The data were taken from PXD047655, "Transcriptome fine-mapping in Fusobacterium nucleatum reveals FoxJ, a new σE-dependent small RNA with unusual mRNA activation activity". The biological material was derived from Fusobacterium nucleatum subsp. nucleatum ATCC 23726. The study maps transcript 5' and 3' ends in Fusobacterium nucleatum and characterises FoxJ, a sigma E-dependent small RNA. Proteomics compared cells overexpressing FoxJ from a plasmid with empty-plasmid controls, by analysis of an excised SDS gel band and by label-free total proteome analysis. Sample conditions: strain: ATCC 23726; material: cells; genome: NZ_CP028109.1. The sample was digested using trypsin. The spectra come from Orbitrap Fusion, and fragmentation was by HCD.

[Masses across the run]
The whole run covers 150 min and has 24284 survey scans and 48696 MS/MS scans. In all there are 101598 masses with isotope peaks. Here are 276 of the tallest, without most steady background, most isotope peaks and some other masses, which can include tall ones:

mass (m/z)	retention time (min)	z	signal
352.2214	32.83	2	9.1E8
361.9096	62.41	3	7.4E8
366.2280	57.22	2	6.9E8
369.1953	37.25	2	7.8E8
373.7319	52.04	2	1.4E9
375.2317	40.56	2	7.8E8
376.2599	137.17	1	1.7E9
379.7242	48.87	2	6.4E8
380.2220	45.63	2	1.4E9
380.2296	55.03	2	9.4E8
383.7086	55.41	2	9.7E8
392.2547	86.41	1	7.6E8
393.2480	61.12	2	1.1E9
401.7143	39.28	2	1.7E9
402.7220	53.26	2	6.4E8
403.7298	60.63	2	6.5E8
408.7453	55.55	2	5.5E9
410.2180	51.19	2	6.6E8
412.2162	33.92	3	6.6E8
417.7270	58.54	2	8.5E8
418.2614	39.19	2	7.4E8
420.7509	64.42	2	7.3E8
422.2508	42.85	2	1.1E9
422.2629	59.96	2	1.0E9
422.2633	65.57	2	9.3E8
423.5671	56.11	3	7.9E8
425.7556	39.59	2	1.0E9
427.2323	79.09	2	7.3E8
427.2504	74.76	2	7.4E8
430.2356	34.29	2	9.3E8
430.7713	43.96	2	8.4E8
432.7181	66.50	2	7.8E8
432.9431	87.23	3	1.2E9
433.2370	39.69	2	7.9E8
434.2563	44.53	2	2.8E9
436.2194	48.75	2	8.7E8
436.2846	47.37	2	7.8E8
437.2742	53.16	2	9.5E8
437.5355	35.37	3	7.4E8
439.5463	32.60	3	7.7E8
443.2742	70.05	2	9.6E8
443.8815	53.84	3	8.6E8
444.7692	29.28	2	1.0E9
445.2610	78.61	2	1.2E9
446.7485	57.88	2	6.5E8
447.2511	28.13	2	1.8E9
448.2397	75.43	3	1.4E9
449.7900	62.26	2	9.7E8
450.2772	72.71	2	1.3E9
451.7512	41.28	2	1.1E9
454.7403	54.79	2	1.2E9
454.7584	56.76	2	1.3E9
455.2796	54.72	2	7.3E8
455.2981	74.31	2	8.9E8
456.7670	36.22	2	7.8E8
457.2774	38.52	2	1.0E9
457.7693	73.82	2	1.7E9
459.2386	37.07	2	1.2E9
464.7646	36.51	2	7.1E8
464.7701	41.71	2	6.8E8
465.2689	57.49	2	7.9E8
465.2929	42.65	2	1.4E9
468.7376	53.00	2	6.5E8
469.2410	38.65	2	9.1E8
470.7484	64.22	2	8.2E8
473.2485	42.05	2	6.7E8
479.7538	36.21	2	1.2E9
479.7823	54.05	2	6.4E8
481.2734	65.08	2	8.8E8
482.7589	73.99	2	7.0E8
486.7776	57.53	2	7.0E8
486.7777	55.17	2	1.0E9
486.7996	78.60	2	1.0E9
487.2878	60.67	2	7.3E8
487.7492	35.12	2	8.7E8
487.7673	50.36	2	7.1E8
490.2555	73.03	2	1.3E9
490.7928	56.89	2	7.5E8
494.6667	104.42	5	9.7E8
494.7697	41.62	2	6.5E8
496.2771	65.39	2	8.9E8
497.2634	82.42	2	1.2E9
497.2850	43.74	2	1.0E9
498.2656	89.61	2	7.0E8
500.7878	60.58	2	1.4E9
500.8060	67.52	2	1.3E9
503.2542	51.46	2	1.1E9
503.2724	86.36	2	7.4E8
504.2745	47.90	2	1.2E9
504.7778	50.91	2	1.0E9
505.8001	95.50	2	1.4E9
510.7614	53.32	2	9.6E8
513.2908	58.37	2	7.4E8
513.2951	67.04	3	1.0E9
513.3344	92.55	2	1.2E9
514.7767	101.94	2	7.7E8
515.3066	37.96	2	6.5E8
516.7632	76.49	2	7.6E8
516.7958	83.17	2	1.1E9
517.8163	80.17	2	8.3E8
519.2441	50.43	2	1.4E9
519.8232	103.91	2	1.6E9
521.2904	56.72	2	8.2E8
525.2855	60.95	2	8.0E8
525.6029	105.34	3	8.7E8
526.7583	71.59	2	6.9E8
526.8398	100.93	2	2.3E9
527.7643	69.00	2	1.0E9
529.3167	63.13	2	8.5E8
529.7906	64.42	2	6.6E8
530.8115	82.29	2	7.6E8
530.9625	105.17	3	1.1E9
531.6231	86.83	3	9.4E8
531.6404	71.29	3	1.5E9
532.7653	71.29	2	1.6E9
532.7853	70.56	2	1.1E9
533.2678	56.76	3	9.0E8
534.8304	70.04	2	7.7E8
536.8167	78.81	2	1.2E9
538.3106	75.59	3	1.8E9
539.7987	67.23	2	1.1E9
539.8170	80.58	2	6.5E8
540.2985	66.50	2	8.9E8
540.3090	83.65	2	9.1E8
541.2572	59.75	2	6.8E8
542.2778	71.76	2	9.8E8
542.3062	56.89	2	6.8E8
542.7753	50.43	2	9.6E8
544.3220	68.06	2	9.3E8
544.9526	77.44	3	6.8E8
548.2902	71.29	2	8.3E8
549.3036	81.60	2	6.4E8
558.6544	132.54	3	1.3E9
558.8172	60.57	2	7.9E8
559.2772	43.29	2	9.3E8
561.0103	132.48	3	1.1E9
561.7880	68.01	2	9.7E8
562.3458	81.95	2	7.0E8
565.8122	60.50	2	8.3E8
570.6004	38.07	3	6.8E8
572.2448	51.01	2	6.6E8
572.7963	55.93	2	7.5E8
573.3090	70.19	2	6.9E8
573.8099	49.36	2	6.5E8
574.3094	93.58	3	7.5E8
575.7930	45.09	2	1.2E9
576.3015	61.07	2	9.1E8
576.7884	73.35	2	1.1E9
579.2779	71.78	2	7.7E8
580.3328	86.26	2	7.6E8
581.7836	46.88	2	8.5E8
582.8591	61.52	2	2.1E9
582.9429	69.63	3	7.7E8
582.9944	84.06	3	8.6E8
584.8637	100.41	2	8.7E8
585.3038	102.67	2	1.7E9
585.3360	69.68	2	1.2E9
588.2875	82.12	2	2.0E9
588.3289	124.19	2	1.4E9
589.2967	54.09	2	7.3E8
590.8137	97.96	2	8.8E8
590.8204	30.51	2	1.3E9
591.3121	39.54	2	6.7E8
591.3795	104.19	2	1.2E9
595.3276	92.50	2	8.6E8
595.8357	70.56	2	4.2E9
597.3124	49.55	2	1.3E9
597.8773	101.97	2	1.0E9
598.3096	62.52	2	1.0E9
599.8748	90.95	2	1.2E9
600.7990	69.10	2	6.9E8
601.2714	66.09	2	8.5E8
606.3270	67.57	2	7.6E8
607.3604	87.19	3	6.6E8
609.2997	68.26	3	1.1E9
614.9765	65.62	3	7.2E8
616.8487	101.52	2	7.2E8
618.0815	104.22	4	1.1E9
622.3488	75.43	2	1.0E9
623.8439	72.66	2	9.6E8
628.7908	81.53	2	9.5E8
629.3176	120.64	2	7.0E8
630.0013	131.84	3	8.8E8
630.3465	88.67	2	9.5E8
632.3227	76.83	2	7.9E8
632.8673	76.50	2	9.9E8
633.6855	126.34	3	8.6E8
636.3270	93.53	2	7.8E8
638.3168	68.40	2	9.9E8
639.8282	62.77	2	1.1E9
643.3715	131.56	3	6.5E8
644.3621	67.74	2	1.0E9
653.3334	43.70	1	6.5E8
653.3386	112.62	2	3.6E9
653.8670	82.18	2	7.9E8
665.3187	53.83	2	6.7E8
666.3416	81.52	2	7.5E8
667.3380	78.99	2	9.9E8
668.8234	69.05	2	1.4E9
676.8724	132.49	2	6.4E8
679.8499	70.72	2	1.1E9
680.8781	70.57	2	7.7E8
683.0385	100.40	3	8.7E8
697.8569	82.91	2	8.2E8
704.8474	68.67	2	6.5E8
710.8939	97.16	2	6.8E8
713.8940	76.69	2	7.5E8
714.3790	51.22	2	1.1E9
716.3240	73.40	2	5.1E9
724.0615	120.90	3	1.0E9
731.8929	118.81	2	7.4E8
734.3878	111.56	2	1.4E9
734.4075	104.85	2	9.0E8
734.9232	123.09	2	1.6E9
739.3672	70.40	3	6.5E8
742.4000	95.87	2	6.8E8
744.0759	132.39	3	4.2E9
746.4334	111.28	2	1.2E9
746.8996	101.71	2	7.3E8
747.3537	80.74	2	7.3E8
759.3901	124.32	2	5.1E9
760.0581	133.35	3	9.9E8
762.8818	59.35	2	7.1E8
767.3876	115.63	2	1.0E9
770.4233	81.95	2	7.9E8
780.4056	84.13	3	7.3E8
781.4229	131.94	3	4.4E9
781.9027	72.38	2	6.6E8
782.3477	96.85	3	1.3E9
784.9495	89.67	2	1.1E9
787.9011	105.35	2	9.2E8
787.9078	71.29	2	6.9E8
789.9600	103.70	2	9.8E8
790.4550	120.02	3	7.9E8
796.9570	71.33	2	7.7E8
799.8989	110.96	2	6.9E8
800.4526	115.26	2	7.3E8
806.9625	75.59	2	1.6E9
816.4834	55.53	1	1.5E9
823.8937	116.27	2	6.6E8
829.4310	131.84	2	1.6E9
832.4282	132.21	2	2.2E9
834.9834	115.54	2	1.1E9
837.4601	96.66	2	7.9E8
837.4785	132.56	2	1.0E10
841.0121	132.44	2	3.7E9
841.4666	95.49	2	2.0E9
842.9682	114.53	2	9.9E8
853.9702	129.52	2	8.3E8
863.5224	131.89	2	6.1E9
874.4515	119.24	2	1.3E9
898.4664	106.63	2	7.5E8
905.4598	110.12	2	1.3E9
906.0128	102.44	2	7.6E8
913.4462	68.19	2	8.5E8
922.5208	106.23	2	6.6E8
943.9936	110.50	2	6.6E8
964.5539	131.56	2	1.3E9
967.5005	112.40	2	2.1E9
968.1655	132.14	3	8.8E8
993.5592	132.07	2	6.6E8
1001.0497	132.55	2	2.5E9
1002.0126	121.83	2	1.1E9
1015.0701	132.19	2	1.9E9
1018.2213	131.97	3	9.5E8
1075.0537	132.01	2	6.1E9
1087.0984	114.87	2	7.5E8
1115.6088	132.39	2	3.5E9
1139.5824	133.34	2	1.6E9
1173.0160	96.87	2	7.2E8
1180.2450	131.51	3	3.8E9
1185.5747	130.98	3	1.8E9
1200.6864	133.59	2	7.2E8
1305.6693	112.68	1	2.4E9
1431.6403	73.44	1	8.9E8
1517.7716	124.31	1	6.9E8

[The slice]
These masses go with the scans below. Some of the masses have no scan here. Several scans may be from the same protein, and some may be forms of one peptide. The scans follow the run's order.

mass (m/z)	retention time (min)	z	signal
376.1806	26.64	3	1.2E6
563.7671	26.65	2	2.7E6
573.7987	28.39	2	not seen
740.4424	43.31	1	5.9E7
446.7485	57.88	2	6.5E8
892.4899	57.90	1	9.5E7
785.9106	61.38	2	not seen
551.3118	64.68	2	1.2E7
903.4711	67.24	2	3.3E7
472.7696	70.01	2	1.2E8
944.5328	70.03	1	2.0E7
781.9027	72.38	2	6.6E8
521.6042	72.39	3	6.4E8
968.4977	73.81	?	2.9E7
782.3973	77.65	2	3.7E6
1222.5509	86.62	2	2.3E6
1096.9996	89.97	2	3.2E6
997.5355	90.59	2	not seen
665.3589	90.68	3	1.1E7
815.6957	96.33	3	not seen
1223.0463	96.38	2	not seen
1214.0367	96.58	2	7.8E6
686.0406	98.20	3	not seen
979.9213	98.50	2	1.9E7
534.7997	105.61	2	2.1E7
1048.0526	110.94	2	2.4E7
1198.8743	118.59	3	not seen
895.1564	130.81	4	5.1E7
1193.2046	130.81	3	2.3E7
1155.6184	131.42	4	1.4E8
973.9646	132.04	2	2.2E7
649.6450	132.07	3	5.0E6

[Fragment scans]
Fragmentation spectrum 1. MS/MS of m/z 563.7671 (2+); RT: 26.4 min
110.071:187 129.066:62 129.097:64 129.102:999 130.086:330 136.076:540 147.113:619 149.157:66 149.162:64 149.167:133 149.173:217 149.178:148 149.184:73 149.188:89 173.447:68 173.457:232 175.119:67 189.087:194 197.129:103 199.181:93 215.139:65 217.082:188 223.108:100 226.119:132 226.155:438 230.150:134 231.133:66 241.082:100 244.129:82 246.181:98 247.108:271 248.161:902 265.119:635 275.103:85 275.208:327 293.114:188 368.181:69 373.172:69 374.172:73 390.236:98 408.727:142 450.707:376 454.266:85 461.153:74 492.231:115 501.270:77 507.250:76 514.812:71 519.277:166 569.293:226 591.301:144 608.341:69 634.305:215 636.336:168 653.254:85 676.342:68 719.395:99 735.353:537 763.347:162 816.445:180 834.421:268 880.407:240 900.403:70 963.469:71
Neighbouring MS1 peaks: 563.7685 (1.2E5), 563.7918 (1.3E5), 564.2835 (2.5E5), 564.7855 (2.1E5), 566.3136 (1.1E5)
Call: EYVTDEDKK
Conf.: very strong, 99%
Labelled peaks: 129.102 = y1-H2O | 265.119 = a2 | 147.113 = y1 | 136.076 = Y immonium | 735.353 = y6 | 130.086 = y1-NH3 | 275.208 = y2 | 834.421 = y7 | 634.305 = y5 | 293.114 = b2 | 519.277 = y4 | 390.236 = y3 | 275.103 = b2-H2O | 501.270 = y4-H2O | 461.153 = int TDED | 374.172 = b3-H2O | 368.181 = y6++ | 373.172 = int EDK

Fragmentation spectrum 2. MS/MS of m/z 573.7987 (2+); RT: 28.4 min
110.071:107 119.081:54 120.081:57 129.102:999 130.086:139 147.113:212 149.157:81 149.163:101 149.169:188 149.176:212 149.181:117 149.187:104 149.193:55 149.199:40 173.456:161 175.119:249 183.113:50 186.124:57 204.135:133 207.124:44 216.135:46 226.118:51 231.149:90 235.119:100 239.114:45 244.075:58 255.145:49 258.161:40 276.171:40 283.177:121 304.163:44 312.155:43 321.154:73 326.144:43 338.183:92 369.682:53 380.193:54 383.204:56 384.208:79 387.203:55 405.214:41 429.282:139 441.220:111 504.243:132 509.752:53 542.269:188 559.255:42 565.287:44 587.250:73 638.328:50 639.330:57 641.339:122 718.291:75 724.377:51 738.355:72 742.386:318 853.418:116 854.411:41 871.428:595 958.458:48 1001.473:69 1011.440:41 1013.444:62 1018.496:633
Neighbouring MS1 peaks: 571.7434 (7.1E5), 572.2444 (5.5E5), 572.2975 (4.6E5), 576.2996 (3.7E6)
Call: KFETVTHER
Conf.: very strong, 99%
Labelled peaks: 1018.496 = y8 | 871.428 = y7 | 742.386 = y6 | 175.119 = y1 | 542.269 = y4 | 641.339 = y5 | 853.418 = y7-H2O | 441.220 = y3 | 110.071 = H immonium | 338.183 = int VTH | 1001.473 = y8-NH3 | 120.081 = F immonium | 387.203 = b3-H2O | 509.752 = y8++ | 724.377 = y6-H2O | 565.287 = precursor-NH3++ | 304.163 = y2 | 405.214 = b3 | 258.161 = b2-H2O | 276.171 = b2

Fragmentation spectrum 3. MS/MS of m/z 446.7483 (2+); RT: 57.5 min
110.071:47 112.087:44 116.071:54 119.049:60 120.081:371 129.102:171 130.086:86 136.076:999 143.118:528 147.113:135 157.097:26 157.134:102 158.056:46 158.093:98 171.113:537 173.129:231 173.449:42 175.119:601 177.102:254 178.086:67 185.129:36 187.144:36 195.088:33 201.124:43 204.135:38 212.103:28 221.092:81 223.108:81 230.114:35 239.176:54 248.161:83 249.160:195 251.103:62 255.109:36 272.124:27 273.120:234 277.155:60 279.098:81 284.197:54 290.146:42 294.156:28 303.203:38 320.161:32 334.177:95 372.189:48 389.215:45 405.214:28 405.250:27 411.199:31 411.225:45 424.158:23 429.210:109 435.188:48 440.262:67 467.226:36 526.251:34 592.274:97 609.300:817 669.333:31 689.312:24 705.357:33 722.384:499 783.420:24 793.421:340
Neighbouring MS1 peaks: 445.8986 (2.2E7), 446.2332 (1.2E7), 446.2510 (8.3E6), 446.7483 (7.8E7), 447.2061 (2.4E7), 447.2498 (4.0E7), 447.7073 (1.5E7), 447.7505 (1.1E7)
Call: VALYGVDR
Conf.: very strong, 99%
Labelled peaks: 136.076 = Y immonium | 609.300 = y5 | 175.119 = y1 | 171.113 = b2 | 143.118 = a2 | 722.384 = y6 | 793.421 = y7 | 273.120 = y2-NH3 | 249.160 = int LY-CO | 129.102 = int GV-CO | 429.210 = y4-NH3 | 157.134 = int AL-CO | 158.093 = y1-NH3 | 592.274 = y5-NH3 | 334.177 = int LYG | 221.092 = int YG | 277.155 = int LY | 284.197 = b3 | 372.189 = y3-NH3 | 435.188 = int YGVD | 389.215 = y3 | 112.087 = R-NH3 immonium | 290.146 = y2 | 185.129 = int AL | 705.357 = y6-NH3 | 320.161 = int YGV | 405.214 = int ALYG | 272.124 = int GVD | 157.097 = int GV

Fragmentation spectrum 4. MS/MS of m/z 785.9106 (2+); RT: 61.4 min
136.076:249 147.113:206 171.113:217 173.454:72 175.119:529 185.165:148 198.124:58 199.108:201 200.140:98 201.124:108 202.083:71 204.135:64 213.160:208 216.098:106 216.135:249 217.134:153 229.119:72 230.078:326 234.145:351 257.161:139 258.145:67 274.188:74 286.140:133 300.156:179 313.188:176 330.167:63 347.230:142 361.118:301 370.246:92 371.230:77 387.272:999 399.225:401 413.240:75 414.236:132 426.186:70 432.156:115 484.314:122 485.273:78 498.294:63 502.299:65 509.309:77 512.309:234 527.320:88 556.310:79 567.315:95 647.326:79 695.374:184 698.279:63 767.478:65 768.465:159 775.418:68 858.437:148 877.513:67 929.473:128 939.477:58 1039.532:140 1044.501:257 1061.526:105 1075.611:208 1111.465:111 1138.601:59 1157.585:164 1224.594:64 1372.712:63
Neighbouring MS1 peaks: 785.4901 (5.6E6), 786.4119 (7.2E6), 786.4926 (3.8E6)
Call: TPSKIDAYGAGYISK
Conf.: very strong, 99%
Labelled peaks: 234.145 = y2 | 1044.501 = y10 | 136.076 = Y immonium | 216.135 = y2-H2O | 171.113 = a2 | 147.113 = y1 | 199.108 = b2 | 695.374 = y7 | 300.156 = int IDA | 313.188 = int PSK | 1157.585 = y11 | 858.437 = y8 | 347.230 = y3 | 286.140 = b3 | 414.236 = b4 | 929.473 = y9 | 1061.526 = b11 | 567.315 = y5 | 527.320 = b5 | 509.309 = b5-H2O | 258.145 = a3 | 1224.594 = b12 | 1372.712 = y13
Probably co-isolated: NDMAVTYKEELEK, charge 2, m/z 785.38; its peaks: 230.078 = b2 | 361.118 = b3 | 432.156 = b4 | 647.326 = y5 | 775.418 = y6 | 1039.532 = y8 | 1138.601 = y9

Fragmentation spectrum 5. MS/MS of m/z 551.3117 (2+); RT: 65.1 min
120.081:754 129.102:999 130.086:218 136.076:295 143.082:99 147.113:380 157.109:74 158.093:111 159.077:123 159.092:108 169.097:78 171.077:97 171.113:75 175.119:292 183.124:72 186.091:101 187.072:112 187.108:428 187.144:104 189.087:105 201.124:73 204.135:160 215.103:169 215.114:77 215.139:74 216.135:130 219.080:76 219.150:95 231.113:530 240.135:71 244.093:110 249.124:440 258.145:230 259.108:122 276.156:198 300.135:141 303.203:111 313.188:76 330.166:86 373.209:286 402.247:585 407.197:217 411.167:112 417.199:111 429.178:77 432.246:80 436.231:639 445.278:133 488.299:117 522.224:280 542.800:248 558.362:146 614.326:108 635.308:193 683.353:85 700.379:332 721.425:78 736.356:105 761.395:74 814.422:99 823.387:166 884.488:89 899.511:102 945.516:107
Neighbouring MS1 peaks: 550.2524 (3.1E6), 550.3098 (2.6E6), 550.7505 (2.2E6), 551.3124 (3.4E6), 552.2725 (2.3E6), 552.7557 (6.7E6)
Call: RAIFPN(+0.98)GGLR
Conf.: very strong, 99%
Labelled peaks: 120.081 = F immonium | 402.247 = y4 | 700.379 = b6 | 175.119 = y1 | 542.800 = precursor-NH3++ | 488.299 = b4 | 158.093 = y1-NH3 | 614.326 = y6 | 945.516 = y9 | 814.422 = b8 | 683.353 = b6-NH3 | 157.109 = y1-H2O | 761.395 = y7

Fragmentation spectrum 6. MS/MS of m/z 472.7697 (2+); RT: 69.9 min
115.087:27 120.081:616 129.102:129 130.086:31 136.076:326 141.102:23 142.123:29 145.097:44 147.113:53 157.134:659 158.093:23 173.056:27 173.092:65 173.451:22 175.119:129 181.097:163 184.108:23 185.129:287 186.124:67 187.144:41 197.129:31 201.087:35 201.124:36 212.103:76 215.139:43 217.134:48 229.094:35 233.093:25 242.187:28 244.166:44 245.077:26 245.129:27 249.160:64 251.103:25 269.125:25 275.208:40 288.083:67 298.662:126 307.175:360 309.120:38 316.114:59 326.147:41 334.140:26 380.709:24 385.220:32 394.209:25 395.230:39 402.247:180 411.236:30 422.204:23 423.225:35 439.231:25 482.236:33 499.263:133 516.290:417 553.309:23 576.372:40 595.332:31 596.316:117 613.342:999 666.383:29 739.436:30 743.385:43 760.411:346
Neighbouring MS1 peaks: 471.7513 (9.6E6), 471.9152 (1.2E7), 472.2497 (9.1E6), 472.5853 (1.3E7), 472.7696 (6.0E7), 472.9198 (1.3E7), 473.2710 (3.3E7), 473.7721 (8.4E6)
Call: AIFPNGGLR
Conf.: very strong, 99%
Labelled peaks: 613.342 = y6 | 157.134 = a2 | 120.081 = F immonium | 516.290 = y5 | 307.175 = y6++ | 760.411 = y7 | 185.129 = b2 | 402.247 = y4 | 499.263 = y5-NH3 | 175.119 = y1 | 298.662 = y6-NH3++ | 596.316 = y6-NH3 | 212.103 = int PN | 217.134 = int FP-CO | 743.385 = y7-NH3 | 326.147 = int PNGG | 229.094 = int NGG | 385.220 = y4-NH3 | 411.236 = b4-H2O | 245.129 = int FP | 269.125 = int PNG | 439.231 = int PNGGL | 380.709 = y7++ | 158.093 = y1-NH3 | 184.108 = int PN-CO

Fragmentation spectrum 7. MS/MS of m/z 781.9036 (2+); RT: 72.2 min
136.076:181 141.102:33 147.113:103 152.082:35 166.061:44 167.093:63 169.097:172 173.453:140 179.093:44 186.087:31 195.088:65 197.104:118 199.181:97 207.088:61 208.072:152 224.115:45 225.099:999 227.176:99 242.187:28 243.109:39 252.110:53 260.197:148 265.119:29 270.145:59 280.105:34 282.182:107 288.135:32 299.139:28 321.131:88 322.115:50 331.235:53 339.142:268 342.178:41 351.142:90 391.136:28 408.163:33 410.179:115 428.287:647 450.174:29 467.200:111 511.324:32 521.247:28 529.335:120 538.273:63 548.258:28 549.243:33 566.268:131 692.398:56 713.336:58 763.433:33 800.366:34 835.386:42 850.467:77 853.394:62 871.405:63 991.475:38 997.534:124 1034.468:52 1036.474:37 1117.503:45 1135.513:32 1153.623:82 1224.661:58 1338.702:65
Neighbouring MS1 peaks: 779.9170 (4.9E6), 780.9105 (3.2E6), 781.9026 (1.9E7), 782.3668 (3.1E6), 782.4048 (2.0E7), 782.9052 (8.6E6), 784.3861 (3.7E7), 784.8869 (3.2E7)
Call: SHNAGVFSAYTPAIK
Conf.: very strong, 99%
Labelled peaks: 225.099 = b2 | 428.287 = y4 | 339.142 = b3 | 136.076 = Y immonium | 169.097 = int PA | 260.197 = y2 | 566.268 = b6 | 997.534 = y9 | 529.335 = y5 | 197.104 = a2 | 410.179 = b4 | 467.200 = b5 | 282.182 = int PAI | 147.113 = y1 | 321.131 = b3-H2O | 1153.623 = y11 | 850.467 = y8 | 1338.702 = y13 | 871.405 = b9 | 538.273 = a6 | 853.394 = b9-H2O | 207.088 = b2-H2O | 270.145 = int TPA | 713.336 = b7 | 1224.661 = y12 | 692.398 = y6 | 331.235 = y3 | 252.110 = int HN | 1034.468 = b10 | 322.115 = b3-NH3 | 224.115 = int HN-CO | 1117.503 = b11-H2O | 342.178 = int NAGV | 243.109 = int NAG | 800.366 = b8 | 141.102 = int PA-CO | 763.433 = y7 | 549.243 = b6-NH3 | 1135.513 = b11 | 511.324 = y5-H2O | 186.087 = int NA | 450.174 = b5-NH3 | 265.119 = int YT | 548.258 = b6-H2O | 242.187 = y2-H2O

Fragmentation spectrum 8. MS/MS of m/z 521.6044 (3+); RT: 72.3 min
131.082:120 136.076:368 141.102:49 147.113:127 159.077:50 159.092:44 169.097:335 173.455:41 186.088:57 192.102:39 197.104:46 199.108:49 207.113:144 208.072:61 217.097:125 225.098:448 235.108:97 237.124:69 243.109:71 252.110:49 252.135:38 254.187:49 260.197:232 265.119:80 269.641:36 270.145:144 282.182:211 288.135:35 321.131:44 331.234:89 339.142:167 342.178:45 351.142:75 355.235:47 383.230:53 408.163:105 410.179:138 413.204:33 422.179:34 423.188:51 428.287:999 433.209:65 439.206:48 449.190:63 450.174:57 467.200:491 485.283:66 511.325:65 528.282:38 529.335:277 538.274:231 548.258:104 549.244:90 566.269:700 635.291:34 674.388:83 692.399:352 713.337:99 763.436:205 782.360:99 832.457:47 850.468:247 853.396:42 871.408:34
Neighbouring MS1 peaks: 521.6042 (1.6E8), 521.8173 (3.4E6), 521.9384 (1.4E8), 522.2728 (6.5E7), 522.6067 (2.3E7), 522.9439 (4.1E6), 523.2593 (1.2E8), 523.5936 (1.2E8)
Same neutral mass as scan 7, at another charge and at about the same time. Recurring here: scan 7's y1, y2, y3, y4, y5, y6, y7 and y8.
Call: SHNAGVFSAYTPAIK
Conf.: very strong, 99%
Labelled peaks: 428.287 = y4 | 566.269 = b6 | 467.200 = b5 | 225.098 = b2 | 136.076 = Y immonium | 692.399 = y6 | 169.097 = int PA | 529.335 = y5 | 850.468 = y8 | 260.197 = y2 | 538.274 = a6 | 282.182 = int PAI | 763.436 = y7 | 339.142 = b3 | 207.113 = int FS-CO | 270.145 = int TPA | 410.179 = b4 | 147.113 = y1 | 217.097 = int FS-H2O | 131.082 = int SA-CO | 548.258 = b6-H2O | 782.360 = b8-H2O | 713.337 = b7 | 235.108 = int FS | 549.244 = b6-NH3 | 331.234 = y3 | 674.388 = y6-H2O | 265.119 = int YT | 243.109 = int NAG | 237.124 = int YT-CO | 433.209 = int AYTP | 511.325 = y5-H2O | 449.190 = b5-H2O | 450.174 = b5-NH3 | 186.088 = int NA | 383.230 = int TPAI | 423.188 = int SAYT | 159.077 = int SA | 141.102 = int PA-CO | 199.108 = int TP | 252.110 = int HN | 439.206 = a5 | 832.457 = y8-H2O | 197.104 = a2 | 342.178 = int NAGV | 321.131 = b3-H2O | 853.396 = b9-H2O | 252.135 = int TPA-H2O | 871.408 = b9

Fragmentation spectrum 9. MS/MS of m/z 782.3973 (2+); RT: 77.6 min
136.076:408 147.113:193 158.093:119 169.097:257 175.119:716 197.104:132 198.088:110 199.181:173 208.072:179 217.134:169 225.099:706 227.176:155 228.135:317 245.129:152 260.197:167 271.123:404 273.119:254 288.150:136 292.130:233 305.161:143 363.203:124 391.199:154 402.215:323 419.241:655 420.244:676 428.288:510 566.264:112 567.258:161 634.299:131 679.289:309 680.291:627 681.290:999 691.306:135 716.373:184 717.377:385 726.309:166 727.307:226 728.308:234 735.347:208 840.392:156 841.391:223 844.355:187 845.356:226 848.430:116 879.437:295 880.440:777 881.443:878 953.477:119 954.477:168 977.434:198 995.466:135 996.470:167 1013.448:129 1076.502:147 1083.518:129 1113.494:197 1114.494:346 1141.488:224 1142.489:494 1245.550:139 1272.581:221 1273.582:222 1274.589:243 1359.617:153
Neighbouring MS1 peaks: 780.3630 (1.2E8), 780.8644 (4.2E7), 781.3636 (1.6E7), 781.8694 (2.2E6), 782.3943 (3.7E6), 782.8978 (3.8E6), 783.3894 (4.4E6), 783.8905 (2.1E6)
Call: no peptide assigned

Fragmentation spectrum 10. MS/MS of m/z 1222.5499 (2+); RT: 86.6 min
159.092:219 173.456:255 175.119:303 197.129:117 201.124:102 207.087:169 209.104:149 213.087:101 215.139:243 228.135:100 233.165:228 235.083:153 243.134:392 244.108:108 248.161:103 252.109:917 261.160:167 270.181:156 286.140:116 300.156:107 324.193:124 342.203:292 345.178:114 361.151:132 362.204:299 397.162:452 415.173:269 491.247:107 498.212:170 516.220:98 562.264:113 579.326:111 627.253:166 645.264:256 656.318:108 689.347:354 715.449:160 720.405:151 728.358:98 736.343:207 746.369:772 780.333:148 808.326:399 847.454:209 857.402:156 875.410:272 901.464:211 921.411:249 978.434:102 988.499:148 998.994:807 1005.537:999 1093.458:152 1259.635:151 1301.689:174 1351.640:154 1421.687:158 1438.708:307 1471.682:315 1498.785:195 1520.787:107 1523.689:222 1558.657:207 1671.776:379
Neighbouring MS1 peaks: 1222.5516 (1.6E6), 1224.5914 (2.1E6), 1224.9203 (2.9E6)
Call: HNYTEYLGDESFLEGPTENTK
Conf.: very strong, 99%
Labelled peaks: 252.109 = b2 | 746.369 = y7 | 397.162 = b3-H2O | 808.326 = b6 | 243.134 = int LE | 689.347 = y6 | 362.204 = y3 | 875.410 = y8 | 415.173 = b3 | 645.264 = b5 | 921.411 = b7 | 215.139 = int LE-CO | 233.165 = int FL-CO | 1523.689 = y14 | 498.212 = b4-H2O | 261.160 = int FL | 627.253 = b5-H2O | 857.402 = y8-H2O | 1351.640 = y12 | 235.083 = b2-NH3 | 1093.458 = b9 | 988.499 = y9 | 780.333 = a6 | 286.140 = int LGD | 345.178 = y3-NH3 | 300.156 = int LEG | 491.247 = y4 | 248.161 = y2 | 978.434 = b8 | 728.358 = y7-H2O | 516.220 = b4

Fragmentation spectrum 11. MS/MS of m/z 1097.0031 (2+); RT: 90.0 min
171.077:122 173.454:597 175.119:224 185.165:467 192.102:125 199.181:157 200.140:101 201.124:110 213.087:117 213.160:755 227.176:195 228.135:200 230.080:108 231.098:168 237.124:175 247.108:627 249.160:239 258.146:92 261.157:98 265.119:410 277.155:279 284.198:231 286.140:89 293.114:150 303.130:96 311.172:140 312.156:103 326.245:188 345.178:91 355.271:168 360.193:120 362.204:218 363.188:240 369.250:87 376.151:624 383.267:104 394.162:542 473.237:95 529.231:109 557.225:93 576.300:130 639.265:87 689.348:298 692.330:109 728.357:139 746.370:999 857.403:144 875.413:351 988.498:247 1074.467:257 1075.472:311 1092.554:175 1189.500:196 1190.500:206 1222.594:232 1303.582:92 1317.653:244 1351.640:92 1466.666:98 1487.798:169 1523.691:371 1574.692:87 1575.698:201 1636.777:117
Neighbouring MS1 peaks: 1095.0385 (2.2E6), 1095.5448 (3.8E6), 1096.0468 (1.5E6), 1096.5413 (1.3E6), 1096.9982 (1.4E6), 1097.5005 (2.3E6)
Relative to scan 10, the neutral mass is about 251.09 Da lighter. The peaks in common include scan 10's y3, y6, y7, y8, y9, y12 and y14. Shifted by that mass: that scan's b4 to 265.119 (b2 here), b5 to 394.162 (b3 here), b6 to 557.225 (b4 here).
Call: YTEYLGDESFLEGPTENTK
Conf.: very strong, 99%
Labelled peaks: 746.370 = y7 | 247.108 = b2-H2O | 376.151 = b3-H2O | 394.162 = b3 | 265.119 = b2 | 1523.691 = y14 | 875.413 = y8 | 689.348 = y6 | 277.155 = int YL | 988.498 = y9 | 249.160 = int YL-CO | 1222.594 = y11 | 362.204 = y3 | 237.124 = a2 | 231.098 = int TE | 293.114 = int EY | 857.403 = y8-H2O | 728.357 = y7-H2O | 213.087 = int TE-H2O | 1636.777 = y15 | 529.231 = a4 | 1466.666 = y13 | 473.237 = y4-H2O | 557.225 = b4 | 1351.640 = y12 | 345.178 = y3-NH3 | 286.140 = int LGD

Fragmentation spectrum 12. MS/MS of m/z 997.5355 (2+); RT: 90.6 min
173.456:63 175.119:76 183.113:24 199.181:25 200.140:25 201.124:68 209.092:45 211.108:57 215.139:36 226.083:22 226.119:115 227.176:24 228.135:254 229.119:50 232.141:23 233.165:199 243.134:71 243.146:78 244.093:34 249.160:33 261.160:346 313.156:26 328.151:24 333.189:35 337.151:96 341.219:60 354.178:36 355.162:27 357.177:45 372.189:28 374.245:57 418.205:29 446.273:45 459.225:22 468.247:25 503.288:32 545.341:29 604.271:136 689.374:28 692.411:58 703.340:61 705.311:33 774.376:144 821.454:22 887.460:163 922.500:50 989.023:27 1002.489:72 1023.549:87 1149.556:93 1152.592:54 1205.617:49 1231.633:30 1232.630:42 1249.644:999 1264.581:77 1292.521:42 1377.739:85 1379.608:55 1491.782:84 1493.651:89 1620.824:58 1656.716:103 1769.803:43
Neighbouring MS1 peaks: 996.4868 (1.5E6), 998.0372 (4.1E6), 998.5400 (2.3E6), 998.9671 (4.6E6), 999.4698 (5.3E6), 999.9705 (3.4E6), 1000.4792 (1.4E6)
Call: FLIENKPETTEFVLTGR
Conf.: very strong, 99%
Labelled peaks: 1249.644 = y11 | 261.160 = b2 | 233.165 = a2 | 1023.549 = y9 | 1377.739 = y12 | 1491.782 = y13 | 243.146 = int NK | 175.119 = y1 | 243.134 = int IE | 1620.824 = y14 | 692.411 = y6 | 374.245 = b3 | 1152.592 = y10 | 922.500 = y8 | 357.177 = int IEN | 446.273 = y4 | 1232.630 = y11-H2O iso1 | 354.178 = int ENK-H2O | 215.139 = int LT | 333.189 = y3 | 244.093 = int EN | 705.311 = int PETTEF | 503.288 = b4 | 1231.633 = y11-H2O | 545.341 = y5 | 372.189 = int ENK | 689.374 = y12++ | 989.023 = precursor-NH3++ | 199.181 = int LI-CO | 328.151 = int PET | 227.176 = int LI | 232.141 = y2 | 821.454 = y7 | 226.083 = int EN-H2O

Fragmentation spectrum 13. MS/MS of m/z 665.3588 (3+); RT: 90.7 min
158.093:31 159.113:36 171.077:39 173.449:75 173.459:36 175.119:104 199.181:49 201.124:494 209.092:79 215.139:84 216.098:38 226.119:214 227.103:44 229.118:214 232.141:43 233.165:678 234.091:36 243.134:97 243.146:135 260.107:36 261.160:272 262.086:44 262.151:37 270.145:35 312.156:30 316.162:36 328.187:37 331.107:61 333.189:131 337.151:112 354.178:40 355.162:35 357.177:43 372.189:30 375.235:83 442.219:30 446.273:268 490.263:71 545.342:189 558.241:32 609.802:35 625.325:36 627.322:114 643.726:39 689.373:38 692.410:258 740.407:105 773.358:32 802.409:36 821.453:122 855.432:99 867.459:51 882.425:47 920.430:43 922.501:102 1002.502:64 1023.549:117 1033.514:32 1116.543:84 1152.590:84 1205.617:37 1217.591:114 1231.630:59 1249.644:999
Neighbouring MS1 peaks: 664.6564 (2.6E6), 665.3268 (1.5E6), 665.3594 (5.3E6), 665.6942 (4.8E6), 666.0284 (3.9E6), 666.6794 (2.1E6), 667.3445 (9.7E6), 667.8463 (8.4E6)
Same neutral mass as scan 12, at another charge and at about the same time. The peaks in common include that scan's y5, y6, y7, y8, y9, y10, y11 and y12++.
Call: FLIENKPETTEFVLTGR
Conf.: very strong, 99%
Labelled peaks: 1249.644 = y11 | 233.165 = a2 | 261.160 = b2 | 446.273 = y4 | 692.410 = y6 | 545.342 = y5 | 243.146 = int NK | 333.189 = y3 | 821.453 = y7 | 1023.549 = y9 | 175.119 = y1 | 922.501 = y8 | 243.134 = int IE | 1152.590 = y10 | 215.139 = int LT | 209.092 = int PE-H2O | 1231.630 = y11-H2O | 867.459 = y15++ | 227.103 = int PE | 232.141 = y2 | 357.177 = int IEN | 354.178 = int ENK-H2O | 689.373 = y12++ | 625.325 = y11++ | 802.409 = y14-NH3++ | 316.162 = y3-NH3 | 558.241 = int PETTE | 158.093 = y1-NH3 | 372.189 = int ENK
Probably co-isolated: DIVC(+57.02)TSVTNFDIHDISR, charge 3, m/z 664.66; its peaks: 229.118 = b2 | 262.151 = y2 | 328.187 = b3 | 375.235 = y3 | 490.263 = y4 | 627.322 = y5 | 740.407 = y6 | 855.432 = y7 | 1002.502 = y8 | 1116.543 = y9 | 1217.591 = y10

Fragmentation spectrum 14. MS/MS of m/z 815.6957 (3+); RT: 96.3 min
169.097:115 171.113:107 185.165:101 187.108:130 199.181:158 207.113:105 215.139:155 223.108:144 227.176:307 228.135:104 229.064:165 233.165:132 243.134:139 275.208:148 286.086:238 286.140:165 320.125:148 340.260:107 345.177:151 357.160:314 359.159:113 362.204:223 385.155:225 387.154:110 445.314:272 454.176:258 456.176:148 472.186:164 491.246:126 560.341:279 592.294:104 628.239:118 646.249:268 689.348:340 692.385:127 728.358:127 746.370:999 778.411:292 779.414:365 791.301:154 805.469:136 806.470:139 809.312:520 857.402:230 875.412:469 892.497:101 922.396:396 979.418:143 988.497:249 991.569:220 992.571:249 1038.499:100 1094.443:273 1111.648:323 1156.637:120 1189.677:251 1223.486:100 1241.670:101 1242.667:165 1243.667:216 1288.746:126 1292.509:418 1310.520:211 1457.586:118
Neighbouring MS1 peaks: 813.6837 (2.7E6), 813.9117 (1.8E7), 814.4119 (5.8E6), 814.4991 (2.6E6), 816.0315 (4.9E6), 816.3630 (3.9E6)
Relative to scan 10, the neutral mass is about 0.98 Da heavier. The peaks in common include that scan's y3, y4, y6, y7, y8 and y9. Shifted by that mass: scan 10's b5 to 646.249, b6 to 809.312, b7 to 922.396, b8 to 979.418, b9 to 1094.443.
Call: HN(+0.98)YTEYLGDESFLEGPTENTK
Conf.: strong, 95%
Labelled peaks: 746.370 = y7 | 809.312 = b6 | 875.412 = y8 | 1292.509 = b11-H2O | 922.396 = b7 | 689.348 = y6 | 1094.443 = b9 | 646.249 = b5 | 988.497 = y9 | 857.402 = y8-H2O | 362.204 = y3 | 1310.520 = b11 | 286.140 = int LGD | 215.139 = int LE-CO | 791.301 = b6-H2O | 345.177 = y6++ | 979.418 = b8 | 243.134 = int LE | 728.358 = y7-H2O | 491.246 = y4 | 1457.586 = b12 | 628.239 = b5-H2O | 171.113 = int LG | 592.294 = y5 | 1223.486 = b10

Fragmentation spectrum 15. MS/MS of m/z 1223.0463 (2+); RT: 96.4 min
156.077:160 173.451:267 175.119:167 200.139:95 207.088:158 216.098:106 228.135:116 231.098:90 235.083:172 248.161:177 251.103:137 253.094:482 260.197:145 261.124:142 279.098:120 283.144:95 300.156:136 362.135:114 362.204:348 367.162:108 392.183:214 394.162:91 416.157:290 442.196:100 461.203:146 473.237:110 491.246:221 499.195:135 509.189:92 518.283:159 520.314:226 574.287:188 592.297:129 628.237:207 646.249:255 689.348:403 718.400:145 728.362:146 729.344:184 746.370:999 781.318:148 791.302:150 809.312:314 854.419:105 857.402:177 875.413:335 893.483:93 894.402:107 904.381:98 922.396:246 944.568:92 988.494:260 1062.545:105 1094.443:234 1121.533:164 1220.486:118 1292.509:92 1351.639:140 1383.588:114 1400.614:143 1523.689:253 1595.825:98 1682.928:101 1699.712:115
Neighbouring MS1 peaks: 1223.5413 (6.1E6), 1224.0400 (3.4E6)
Same neutral mass as scan 14, in a different charge state and at about the same time. The peaks in common include that scan's b9, y3, y4, y5, y6, y7, y8 and y9.
Call: HN(+0.98)YTEYLGDESFLEGPTENTK
Conf.: very strong, 98%
Labelled peaks: 746.370 = y7 | 253.094 = b2 | 689.348 = y6 | 362.204 = y3 | 875.413 = y8 | 809.312 = b6 | 416.157 = b3 | 988.494 = y9 | 646.249 = b5 | 1523.689 = y14 | 922.396 = b7 | 1094.443 = b9 | 491.246 = y4 | 628.237 = b5-H2O | 574.287 = y5-H2O | 729.344 = y7-NH3 | 857.402 = y8-H2O | 248.161 = y2 | 235.083 = b2-H2O | 791.302 = b6-H2O | 781.318 = a6 | 728.362 = y7-H2O | 1351.639 = y12 | 251.103 = int N(+0.98)Y-CO | 300.156 = int LEG | 499.195 = b4-H2O | 592.297 = y5 | 279.098 = int N(+0.98)Y | 1699.712 = b14 | 473.237 = y4-H2O | 894.402 = a7 | 216.098 = int NT | 442.196 = int PTEN | 904.381 = b7-H2O | 509.189 = int N(+0.98)YTE | 1292.509 = b11-H2O | 394.162 = int YTE | 231.098 = int TE

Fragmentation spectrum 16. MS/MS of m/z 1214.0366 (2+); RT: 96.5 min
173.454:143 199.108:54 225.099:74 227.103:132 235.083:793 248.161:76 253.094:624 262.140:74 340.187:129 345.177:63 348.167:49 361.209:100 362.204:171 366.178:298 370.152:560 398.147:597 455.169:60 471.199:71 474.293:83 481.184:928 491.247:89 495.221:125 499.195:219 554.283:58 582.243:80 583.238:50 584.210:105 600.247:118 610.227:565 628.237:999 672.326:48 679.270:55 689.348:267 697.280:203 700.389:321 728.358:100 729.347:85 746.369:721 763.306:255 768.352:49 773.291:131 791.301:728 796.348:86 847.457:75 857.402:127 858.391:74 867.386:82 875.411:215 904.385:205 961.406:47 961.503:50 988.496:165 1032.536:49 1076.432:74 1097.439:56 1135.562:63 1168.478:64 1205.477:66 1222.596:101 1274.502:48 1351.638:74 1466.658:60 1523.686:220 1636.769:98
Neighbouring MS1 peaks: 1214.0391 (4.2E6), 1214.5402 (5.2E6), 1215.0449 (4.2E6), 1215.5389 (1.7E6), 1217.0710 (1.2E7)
Against scan 10, this peptide measures about 17.03 Da lighter. Shared peaks include scan 10's y3, y4, y6, y7, y8, y9, y12 and y14. Shifted by that mass: that scan's b2 to 235.083, b3 to 398.147, b4 to 499.195, b5 to 628.237, b6 to 791.301.
Call: HN(-17.03)YTEYLGDESFLEGPTENTK
Conf.: moderate, 75%
Could also be: something unlisted - very weak, 25%
Labelled peaks: 628.237 = b5 | 481.184 = b4-H2O | 235.083 = b2 | 791.301 = b6 | 746.369 = y7 | 398.147 = b3 | 610.227 = b5-H2O | 370.152 = a3 | 689.348 = y6 | 763.306 = a6 | 1523.686 = y14 | 499.195 = b4 | 875.411 = y8 | 904.385 = b7 | 362.204 = y3 | 988.496 = y9 | 773.291 = b6-H2O | 857.402 = y8-H2O | 600.247 = a5 | 1222.596 = y11 | 728.358 = y7-H2O | 1636.769 = y15 | 491.247 = y4 | 729.347 = y7-NH3 | 248.161 = y2 | 1076.432 = b9 | 858.391 = y8-NH3 | 1351.638 = y12 | 471.199 = a4 | 1205.477 = b10 | 1135.562 = y10 | 345.177 = y3-NH3 | 1466.658 = y13 | 199.108 = int PT | 672.326 = y6-NH3 | 1274.502 = b11-H2O | 961.406 = b8

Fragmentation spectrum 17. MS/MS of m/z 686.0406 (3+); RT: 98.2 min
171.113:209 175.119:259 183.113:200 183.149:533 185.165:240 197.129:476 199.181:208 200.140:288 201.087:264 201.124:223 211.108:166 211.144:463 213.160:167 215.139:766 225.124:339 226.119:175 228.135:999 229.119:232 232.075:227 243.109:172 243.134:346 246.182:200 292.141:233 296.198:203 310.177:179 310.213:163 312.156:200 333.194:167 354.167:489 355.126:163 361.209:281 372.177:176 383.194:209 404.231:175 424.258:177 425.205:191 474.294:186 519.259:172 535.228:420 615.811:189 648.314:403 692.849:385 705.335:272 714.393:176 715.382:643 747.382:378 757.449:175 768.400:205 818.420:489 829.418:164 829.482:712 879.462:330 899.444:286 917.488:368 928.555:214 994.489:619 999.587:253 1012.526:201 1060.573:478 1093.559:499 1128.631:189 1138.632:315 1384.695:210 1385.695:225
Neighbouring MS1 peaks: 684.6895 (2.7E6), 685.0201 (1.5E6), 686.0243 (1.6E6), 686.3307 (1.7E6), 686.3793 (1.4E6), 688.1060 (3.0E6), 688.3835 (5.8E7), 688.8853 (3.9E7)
Call: not identified

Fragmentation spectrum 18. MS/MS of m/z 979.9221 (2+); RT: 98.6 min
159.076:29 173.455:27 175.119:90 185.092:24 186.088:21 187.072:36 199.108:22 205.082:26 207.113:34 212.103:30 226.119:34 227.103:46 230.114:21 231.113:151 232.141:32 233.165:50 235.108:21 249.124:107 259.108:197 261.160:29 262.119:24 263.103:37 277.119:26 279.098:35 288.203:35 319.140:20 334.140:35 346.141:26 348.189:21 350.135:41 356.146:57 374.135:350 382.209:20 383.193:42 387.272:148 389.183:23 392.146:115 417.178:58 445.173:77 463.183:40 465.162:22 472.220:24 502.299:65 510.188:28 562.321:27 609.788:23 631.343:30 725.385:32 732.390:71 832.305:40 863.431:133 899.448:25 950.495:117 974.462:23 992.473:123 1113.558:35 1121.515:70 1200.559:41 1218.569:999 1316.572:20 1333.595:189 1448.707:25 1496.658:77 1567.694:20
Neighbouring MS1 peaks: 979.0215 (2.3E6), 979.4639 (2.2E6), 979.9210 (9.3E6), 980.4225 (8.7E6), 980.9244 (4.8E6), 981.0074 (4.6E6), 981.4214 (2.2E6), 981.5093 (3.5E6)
Call: EFDAYDPEEMTEDVIR
Conf.: very strong, 99%
Labelled peaks: 1218.569 = y10 | 374.135 = b3-H2O | 259.108 = b2-H2O | 1333.595 = y11 | 387.272 = y3 | 863.431 = y7 | 992.473 = y8 | 392.146 = b3 | 249.124 = a2 | 175.119 = y1 | 1496.658 = y12 | 445.173 = b4-H2O | 732.390 = y6 | 1121.515 = y9 | 502.299 = y4 | 356.146 = int PEE | 227.103 = int PE | 1200.559 = y10-H2O | 350.135 = int DAY | 463.183 = b4 | 263.103 = int FD | 187.072 = int DA | 279.098 = int YD | 288.203 = y2 | 334.140 = int FDA | 207.113 = int AY-CO | 631.343 = y5 | 159.076 = int DA-CO | 277.119 = b2 | 974.462 = y8-H2O | 609.788 = y10++ | 199.108 = int PE-CO | 465.162 = int DAYD | 235.108 = int AY | 1567.694 = y13 | 1316.572 = y11-NH3

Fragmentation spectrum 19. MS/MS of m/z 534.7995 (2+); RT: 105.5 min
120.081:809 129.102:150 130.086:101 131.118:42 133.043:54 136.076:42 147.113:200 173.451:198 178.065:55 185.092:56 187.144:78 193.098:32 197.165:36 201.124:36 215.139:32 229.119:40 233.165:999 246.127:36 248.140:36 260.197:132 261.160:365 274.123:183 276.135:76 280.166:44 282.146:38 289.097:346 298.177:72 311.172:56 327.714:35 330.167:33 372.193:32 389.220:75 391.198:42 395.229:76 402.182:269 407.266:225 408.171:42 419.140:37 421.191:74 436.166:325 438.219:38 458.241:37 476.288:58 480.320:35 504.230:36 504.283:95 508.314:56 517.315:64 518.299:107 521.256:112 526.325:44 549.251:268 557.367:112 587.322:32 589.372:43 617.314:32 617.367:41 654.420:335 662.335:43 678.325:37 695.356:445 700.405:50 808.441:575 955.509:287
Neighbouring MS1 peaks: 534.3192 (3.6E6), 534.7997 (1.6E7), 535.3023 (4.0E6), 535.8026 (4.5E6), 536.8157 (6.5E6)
Call: IFLC(+57.02)QFLK
Conf.: strong, 90%
Labelled peaks: 233.165 = a2 | 120.081 = F immonium | 808.441 = y6 | 695.356 = y5 | 261.160 = b2 | 289.097 = int C(+57.02)Q | 436.166 = int C(+57.02)QF | 955.509 = y7 | 402.182 = int LC(+57.02)Q | 549.251 = int FLC(+57.02)Q | 407.266 = y3 | 147.113 = y1 | 274.123 = int LC(+57.02) | 129.102 = y1-H2O | 260.197 = y2 | 518.299 = y4-NH3 | 130.086 = y1-NH3 | 276.135 = int QF | 389.220 = int QFL | 421.191 = int FLC(+57.02) | 517.315 = y4-H2O | 133.043 = C(cam) immonium | 662.335 = b5 | 678.325 = y5-NH3 | 246.127 = int LC(+57.02)-CO | 248.140 = int QF-CO
Probably co-isolated: KFDIITLDPPSLIK, charge 3, m/z 533.98; its peaks: 391.198 = b3 | 504.283 = b4 | 557.367 = y5 | 617.367 = b5 | 654.420 = y6

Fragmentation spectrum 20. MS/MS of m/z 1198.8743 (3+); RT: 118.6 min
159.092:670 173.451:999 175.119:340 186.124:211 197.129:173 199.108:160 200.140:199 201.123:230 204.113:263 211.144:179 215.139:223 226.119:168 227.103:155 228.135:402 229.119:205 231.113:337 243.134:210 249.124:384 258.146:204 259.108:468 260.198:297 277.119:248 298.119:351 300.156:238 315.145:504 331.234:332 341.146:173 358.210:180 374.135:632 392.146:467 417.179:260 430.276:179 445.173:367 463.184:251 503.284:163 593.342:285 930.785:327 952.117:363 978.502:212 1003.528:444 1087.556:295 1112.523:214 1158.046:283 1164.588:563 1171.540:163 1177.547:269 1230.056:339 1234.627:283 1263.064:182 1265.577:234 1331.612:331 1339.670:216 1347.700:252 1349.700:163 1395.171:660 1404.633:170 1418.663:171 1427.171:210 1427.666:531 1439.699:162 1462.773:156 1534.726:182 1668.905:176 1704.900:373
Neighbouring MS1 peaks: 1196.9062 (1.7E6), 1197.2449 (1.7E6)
Call: EFDAYDPEEM(+15.99)TEDVIRDREEMFEQLEALK selected as M+1
Conf.: strong, 85%
Could also be: something unlisted - very weak, 15%
Labelled peaks: 1395.171 = y23-CH4SO++ | 374.135 = b3-H2O | 1427.666 = y23++ iso1 | 259.108 = b2-H2O | 392.146 = b3 | 1003.528 = y16++ | 249.124 = a2 | 445.173 = b4-H2O | 331.234 = y3 | 260.198 = y2 | 463.184 = b4 | 277.119 = b2 | 1427.171 = y23++ | 1418.663 = y23-NH3++

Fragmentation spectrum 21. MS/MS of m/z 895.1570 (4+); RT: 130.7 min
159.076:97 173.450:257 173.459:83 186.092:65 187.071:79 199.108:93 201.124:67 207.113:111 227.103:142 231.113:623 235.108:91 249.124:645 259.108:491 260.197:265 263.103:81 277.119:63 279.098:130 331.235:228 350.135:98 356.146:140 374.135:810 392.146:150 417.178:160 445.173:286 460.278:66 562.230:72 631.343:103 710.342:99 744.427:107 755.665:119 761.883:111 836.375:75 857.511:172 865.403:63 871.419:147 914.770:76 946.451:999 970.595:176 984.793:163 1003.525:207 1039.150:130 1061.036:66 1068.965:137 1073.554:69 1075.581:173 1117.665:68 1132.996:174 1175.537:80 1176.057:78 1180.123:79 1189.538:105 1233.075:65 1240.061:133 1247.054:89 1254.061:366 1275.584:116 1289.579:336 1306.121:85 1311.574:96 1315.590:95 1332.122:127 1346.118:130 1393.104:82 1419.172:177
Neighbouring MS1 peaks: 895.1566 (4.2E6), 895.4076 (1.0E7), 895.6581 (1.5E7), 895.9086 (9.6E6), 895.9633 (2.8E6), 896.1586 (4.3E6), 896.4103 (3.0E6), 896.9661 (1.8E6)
Compared with scan 18, this peptide measures about 1618.77 Da heavier. Shared peaks include that scan's b2 and b3. Shifted by that mass, divided by the ion's charge: scan 18's y10++ to 1419.172 (y23++ here).
Call: EFDAYDPEEMTEDVIRDREEMFEQLEALK
Conf.: strong, 90%
Labelled peaks: 946.451 = y23+++ | 374.135 = b3-H2O | 249.124 = a2 | 259.108 = b2-H2O | 445.173 = b4-H2O | 260.197 = y2 | 331.235 = y3 | 1003.525 = y16++ | 1419.172 = y23++ | 984.793 = y24+++ | 392.146 = b3 | 227.103 = int PE | 356.146 = int PEE | 279.098 = int YD | 1039.150 = y25+++ | 207.113 = int AY-CO | 761.883 = y12++ | 350.135 = int DAY | 159.076 = int DA-CO | 199.108 = int PE-CO | 235.108 = int AY | 1306.121 = y21++ | 263.103 = int FD | 187.071 = int DA | 1061.036 = y17++ | 460.278 = y4 | 277.119 = b2

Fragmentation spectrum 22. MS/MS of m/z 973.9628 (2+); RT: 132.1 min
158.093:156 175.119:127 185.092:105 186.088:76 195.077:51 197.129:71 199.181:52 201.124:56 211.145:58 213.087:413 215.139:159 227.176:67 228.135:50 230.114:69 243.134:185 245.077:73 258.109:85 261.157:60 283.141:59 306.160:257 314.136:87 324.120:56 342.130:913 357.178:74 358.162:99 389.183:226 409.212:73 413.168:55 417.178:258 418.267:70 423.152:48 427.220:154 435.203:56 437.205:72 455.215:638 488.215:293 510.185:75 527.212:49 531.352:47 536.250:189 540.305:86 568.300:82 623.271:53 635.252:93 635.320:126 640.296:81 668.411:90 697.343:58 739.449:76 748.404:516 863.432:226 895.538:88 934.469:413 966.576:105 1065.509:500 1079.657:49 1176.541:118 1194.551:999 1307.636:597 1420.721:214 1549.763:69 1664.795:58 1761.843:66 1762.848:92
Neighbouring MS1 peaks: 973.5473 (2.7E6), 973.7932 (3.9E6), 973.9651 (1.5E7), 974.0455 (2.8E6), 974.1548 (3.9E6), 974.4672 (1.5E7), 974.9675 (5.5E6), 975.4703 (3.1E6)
Call: NAPDELIEMADLVTEMR
Conf.: very strong, 99%
Labelled peaks: 1194.551 = y10 | 342.130 = int PDE | 455.215 = int PDEL | 1307.636 = y11 | 748.404 = y6 | 1065.509 = y9 | 934.469 = y8 | 213.087 = int PD | 306.160 = y2 | 863.432 = y7 | 1420.721 = y12 | 536.250 = y4 | 243.134 = int EL | 215.139 = int EL-CO | 158.093 = a2 | 175.119 = y1 | 635.320 = y5 | 1176.541 = y10-H2O | 185.092 = int PD-CO | 358.162 = int DEL | 1762.848 = y15 iso1 | 568.300 = int PDELI | 640.296 = b6 | 186.088 = b2 | 510.185 = b5-NH3 | 245.077 = int DE | 1549.763 = y13 | 227.176 = int LI | 1761.843 = y15 | 283.141 = b3 | 697.343 = int PDELIE | 1664.795 = y14 | 435.203 = y3 | 324.120 = int PDE-H2O | 201.124 = int VT | 413.168 = int APDE | 623.271 = b6-NH3 | 199.181 = int LI-CO | 527.212 = b5

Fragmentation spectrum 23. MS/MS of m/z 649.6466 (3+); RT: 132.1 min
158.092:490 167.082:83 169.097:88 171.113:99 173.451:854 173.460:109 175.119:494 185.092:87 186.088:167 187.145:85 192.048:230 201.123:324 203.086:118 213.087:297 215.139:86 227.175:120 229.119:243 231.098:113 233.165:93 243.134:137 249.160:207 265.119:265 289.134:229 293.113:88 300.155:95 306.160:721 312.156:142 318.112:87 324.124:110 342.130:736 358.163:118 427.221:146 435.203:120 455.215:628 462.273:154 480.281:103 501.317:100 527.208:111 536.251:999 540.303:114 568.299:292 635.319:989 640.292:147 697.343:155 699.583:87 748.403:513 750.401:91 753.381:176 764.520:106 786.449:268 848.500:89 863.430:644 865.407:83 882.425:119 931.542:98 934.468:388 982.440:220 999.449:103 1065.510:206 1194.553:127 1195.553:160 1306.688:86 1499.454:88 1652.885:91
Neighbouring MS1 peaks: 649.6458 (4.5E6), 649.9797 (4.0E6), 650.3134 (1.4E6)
The same neutral mass as scan 22, at another charge and at about the same time. The peaks in common include scan 22's y3, y4, y5, y6, y7, y8, y9 and y10.
Call: NAPDELIEMADLVTEMR
Conf.: very strong, 99%
Labelled peaks: 536.251 = y4 | 635.319 = y5 | 342.130 = int PDE | 306.160 = y2 | 863.430 = y7 | 455.215 = int PDEL | 748.403 = y6 | 175.119 = y1 | 158.092 = a2 | 934.468 = y8 | 201.123 = int VT | 213.087 = int PD | 568.299 = int PDELI | 229.119 = int DL | 289.134 = y2-NH3 | 1065.510 = y9 | 753.381 = b7 | 186.088 = b2 | 1195.553 = y10 iso1 | 697.343 = int PDELIE | 640.292 = b6 | 243.134 = int EL | 1194.553 = y10 | 435.203 = y3 | 227.175 = int LI | 882.425 = b8 | 358.163 = int DEL | 203.086 = int MA | 231.098 = int TE | 527.208 = b5 | 300.155 = int ADL | 169.097 = int AP | 185.092 = int PD-CO | 318.112 = int MAD | 215.139 = int EL-CO

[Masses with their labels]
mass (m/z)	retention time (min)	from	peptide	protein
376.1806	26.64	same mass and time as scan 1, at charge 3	EYVTDEDKK	cobO
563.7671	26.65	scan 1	EYVTDEDKK	cobO
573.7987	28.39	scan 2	KFETVTHER	cobO
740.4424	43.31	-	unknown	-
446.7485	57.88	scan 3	VALYGVDR	pflB
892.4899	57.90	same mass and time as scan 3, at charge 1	VALYGVDR	pflB
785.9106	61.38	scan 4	TPSKIDAYGAGYISK	pflB
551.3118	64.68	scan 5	RAIFPN(+0.98)GGLR	pflB
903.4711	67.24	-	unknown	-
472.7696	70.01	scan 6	AIFPNGGLR	pflB
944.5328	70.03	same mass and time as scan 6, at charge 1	AIFPNGGLR	pflB
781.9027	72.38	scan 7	SHNAGVFSAYTPAIK	pflB
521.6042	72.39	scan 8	SHNAGVFSAYTPAIK	pflB
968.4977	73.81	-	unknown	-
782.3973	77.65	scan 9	unknown	-
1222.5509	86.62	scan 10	HNYTEYLGDESFLEGPTENTK	pflB
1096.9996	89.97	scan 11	YTEYLGDESFLEGPTENTK	pflB
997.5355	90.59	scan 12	FLIENKPETTEFVLTGR	cobO
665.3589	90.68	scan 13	FLIENKPETTEFVLTGR	cobO
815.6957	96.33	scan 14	HN(+0.98)YTEYLGDESFLEGPTENTK	pflB
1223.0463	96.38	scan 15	HN(+0.98)YTEYLGDESFLEGPTENTK	pflB
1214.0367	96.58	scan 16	HN(-17.03)YTEYLGDESFLEGPTENTK (uncertain)	pflB, if the peptide is right
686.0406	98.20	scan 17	unknown	-
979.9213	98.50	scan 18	EFDAYDPEEMTEDVIR	pflB
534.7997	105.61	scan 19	IFLC(+57.02)QFLK	cobO
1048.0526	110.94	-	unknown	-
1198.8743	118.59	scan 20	EFDAYDPEEM(+15.99)TEDVIRDREEMFEQLEALK selected as M+1	pflB
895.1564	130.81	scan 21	EFDAYDPEEMTEDVIRDREEMFEQLEALK	pflB
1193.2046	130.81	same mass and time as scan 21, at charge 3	EFDAYDPEEMTEDVIRDREEMFEQLEALK	pflB
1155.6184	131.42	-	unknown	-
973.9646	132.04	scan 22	NAPDELIEMADLVTEMR	cobO
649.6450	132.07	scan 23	NAPDELIEMADLVTEMR	cobO

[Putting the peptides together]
- Scans 1, 2, 12, 13, 19, 22 and 23: 5 peptides of Putative cob(I)yrinic acid a,c-diamide adenosyltransferase (cobO, D5RFR4). These scans cover residues 34-41, 53-61, 72-80 and 122-155 of its 173 residues.
- Scans 3, 4, 5, 6, 7, 8, 10, 11, 14, 15, 18, 20 and 21: 9 peptides of Formate acetyltransferase (pflB, D5RDZ7). These scans cover residues 24-44, 69-83, 99-108, 135-149, 176-183 and 191-219 of its 743 residues. Scan 16 may belong here too.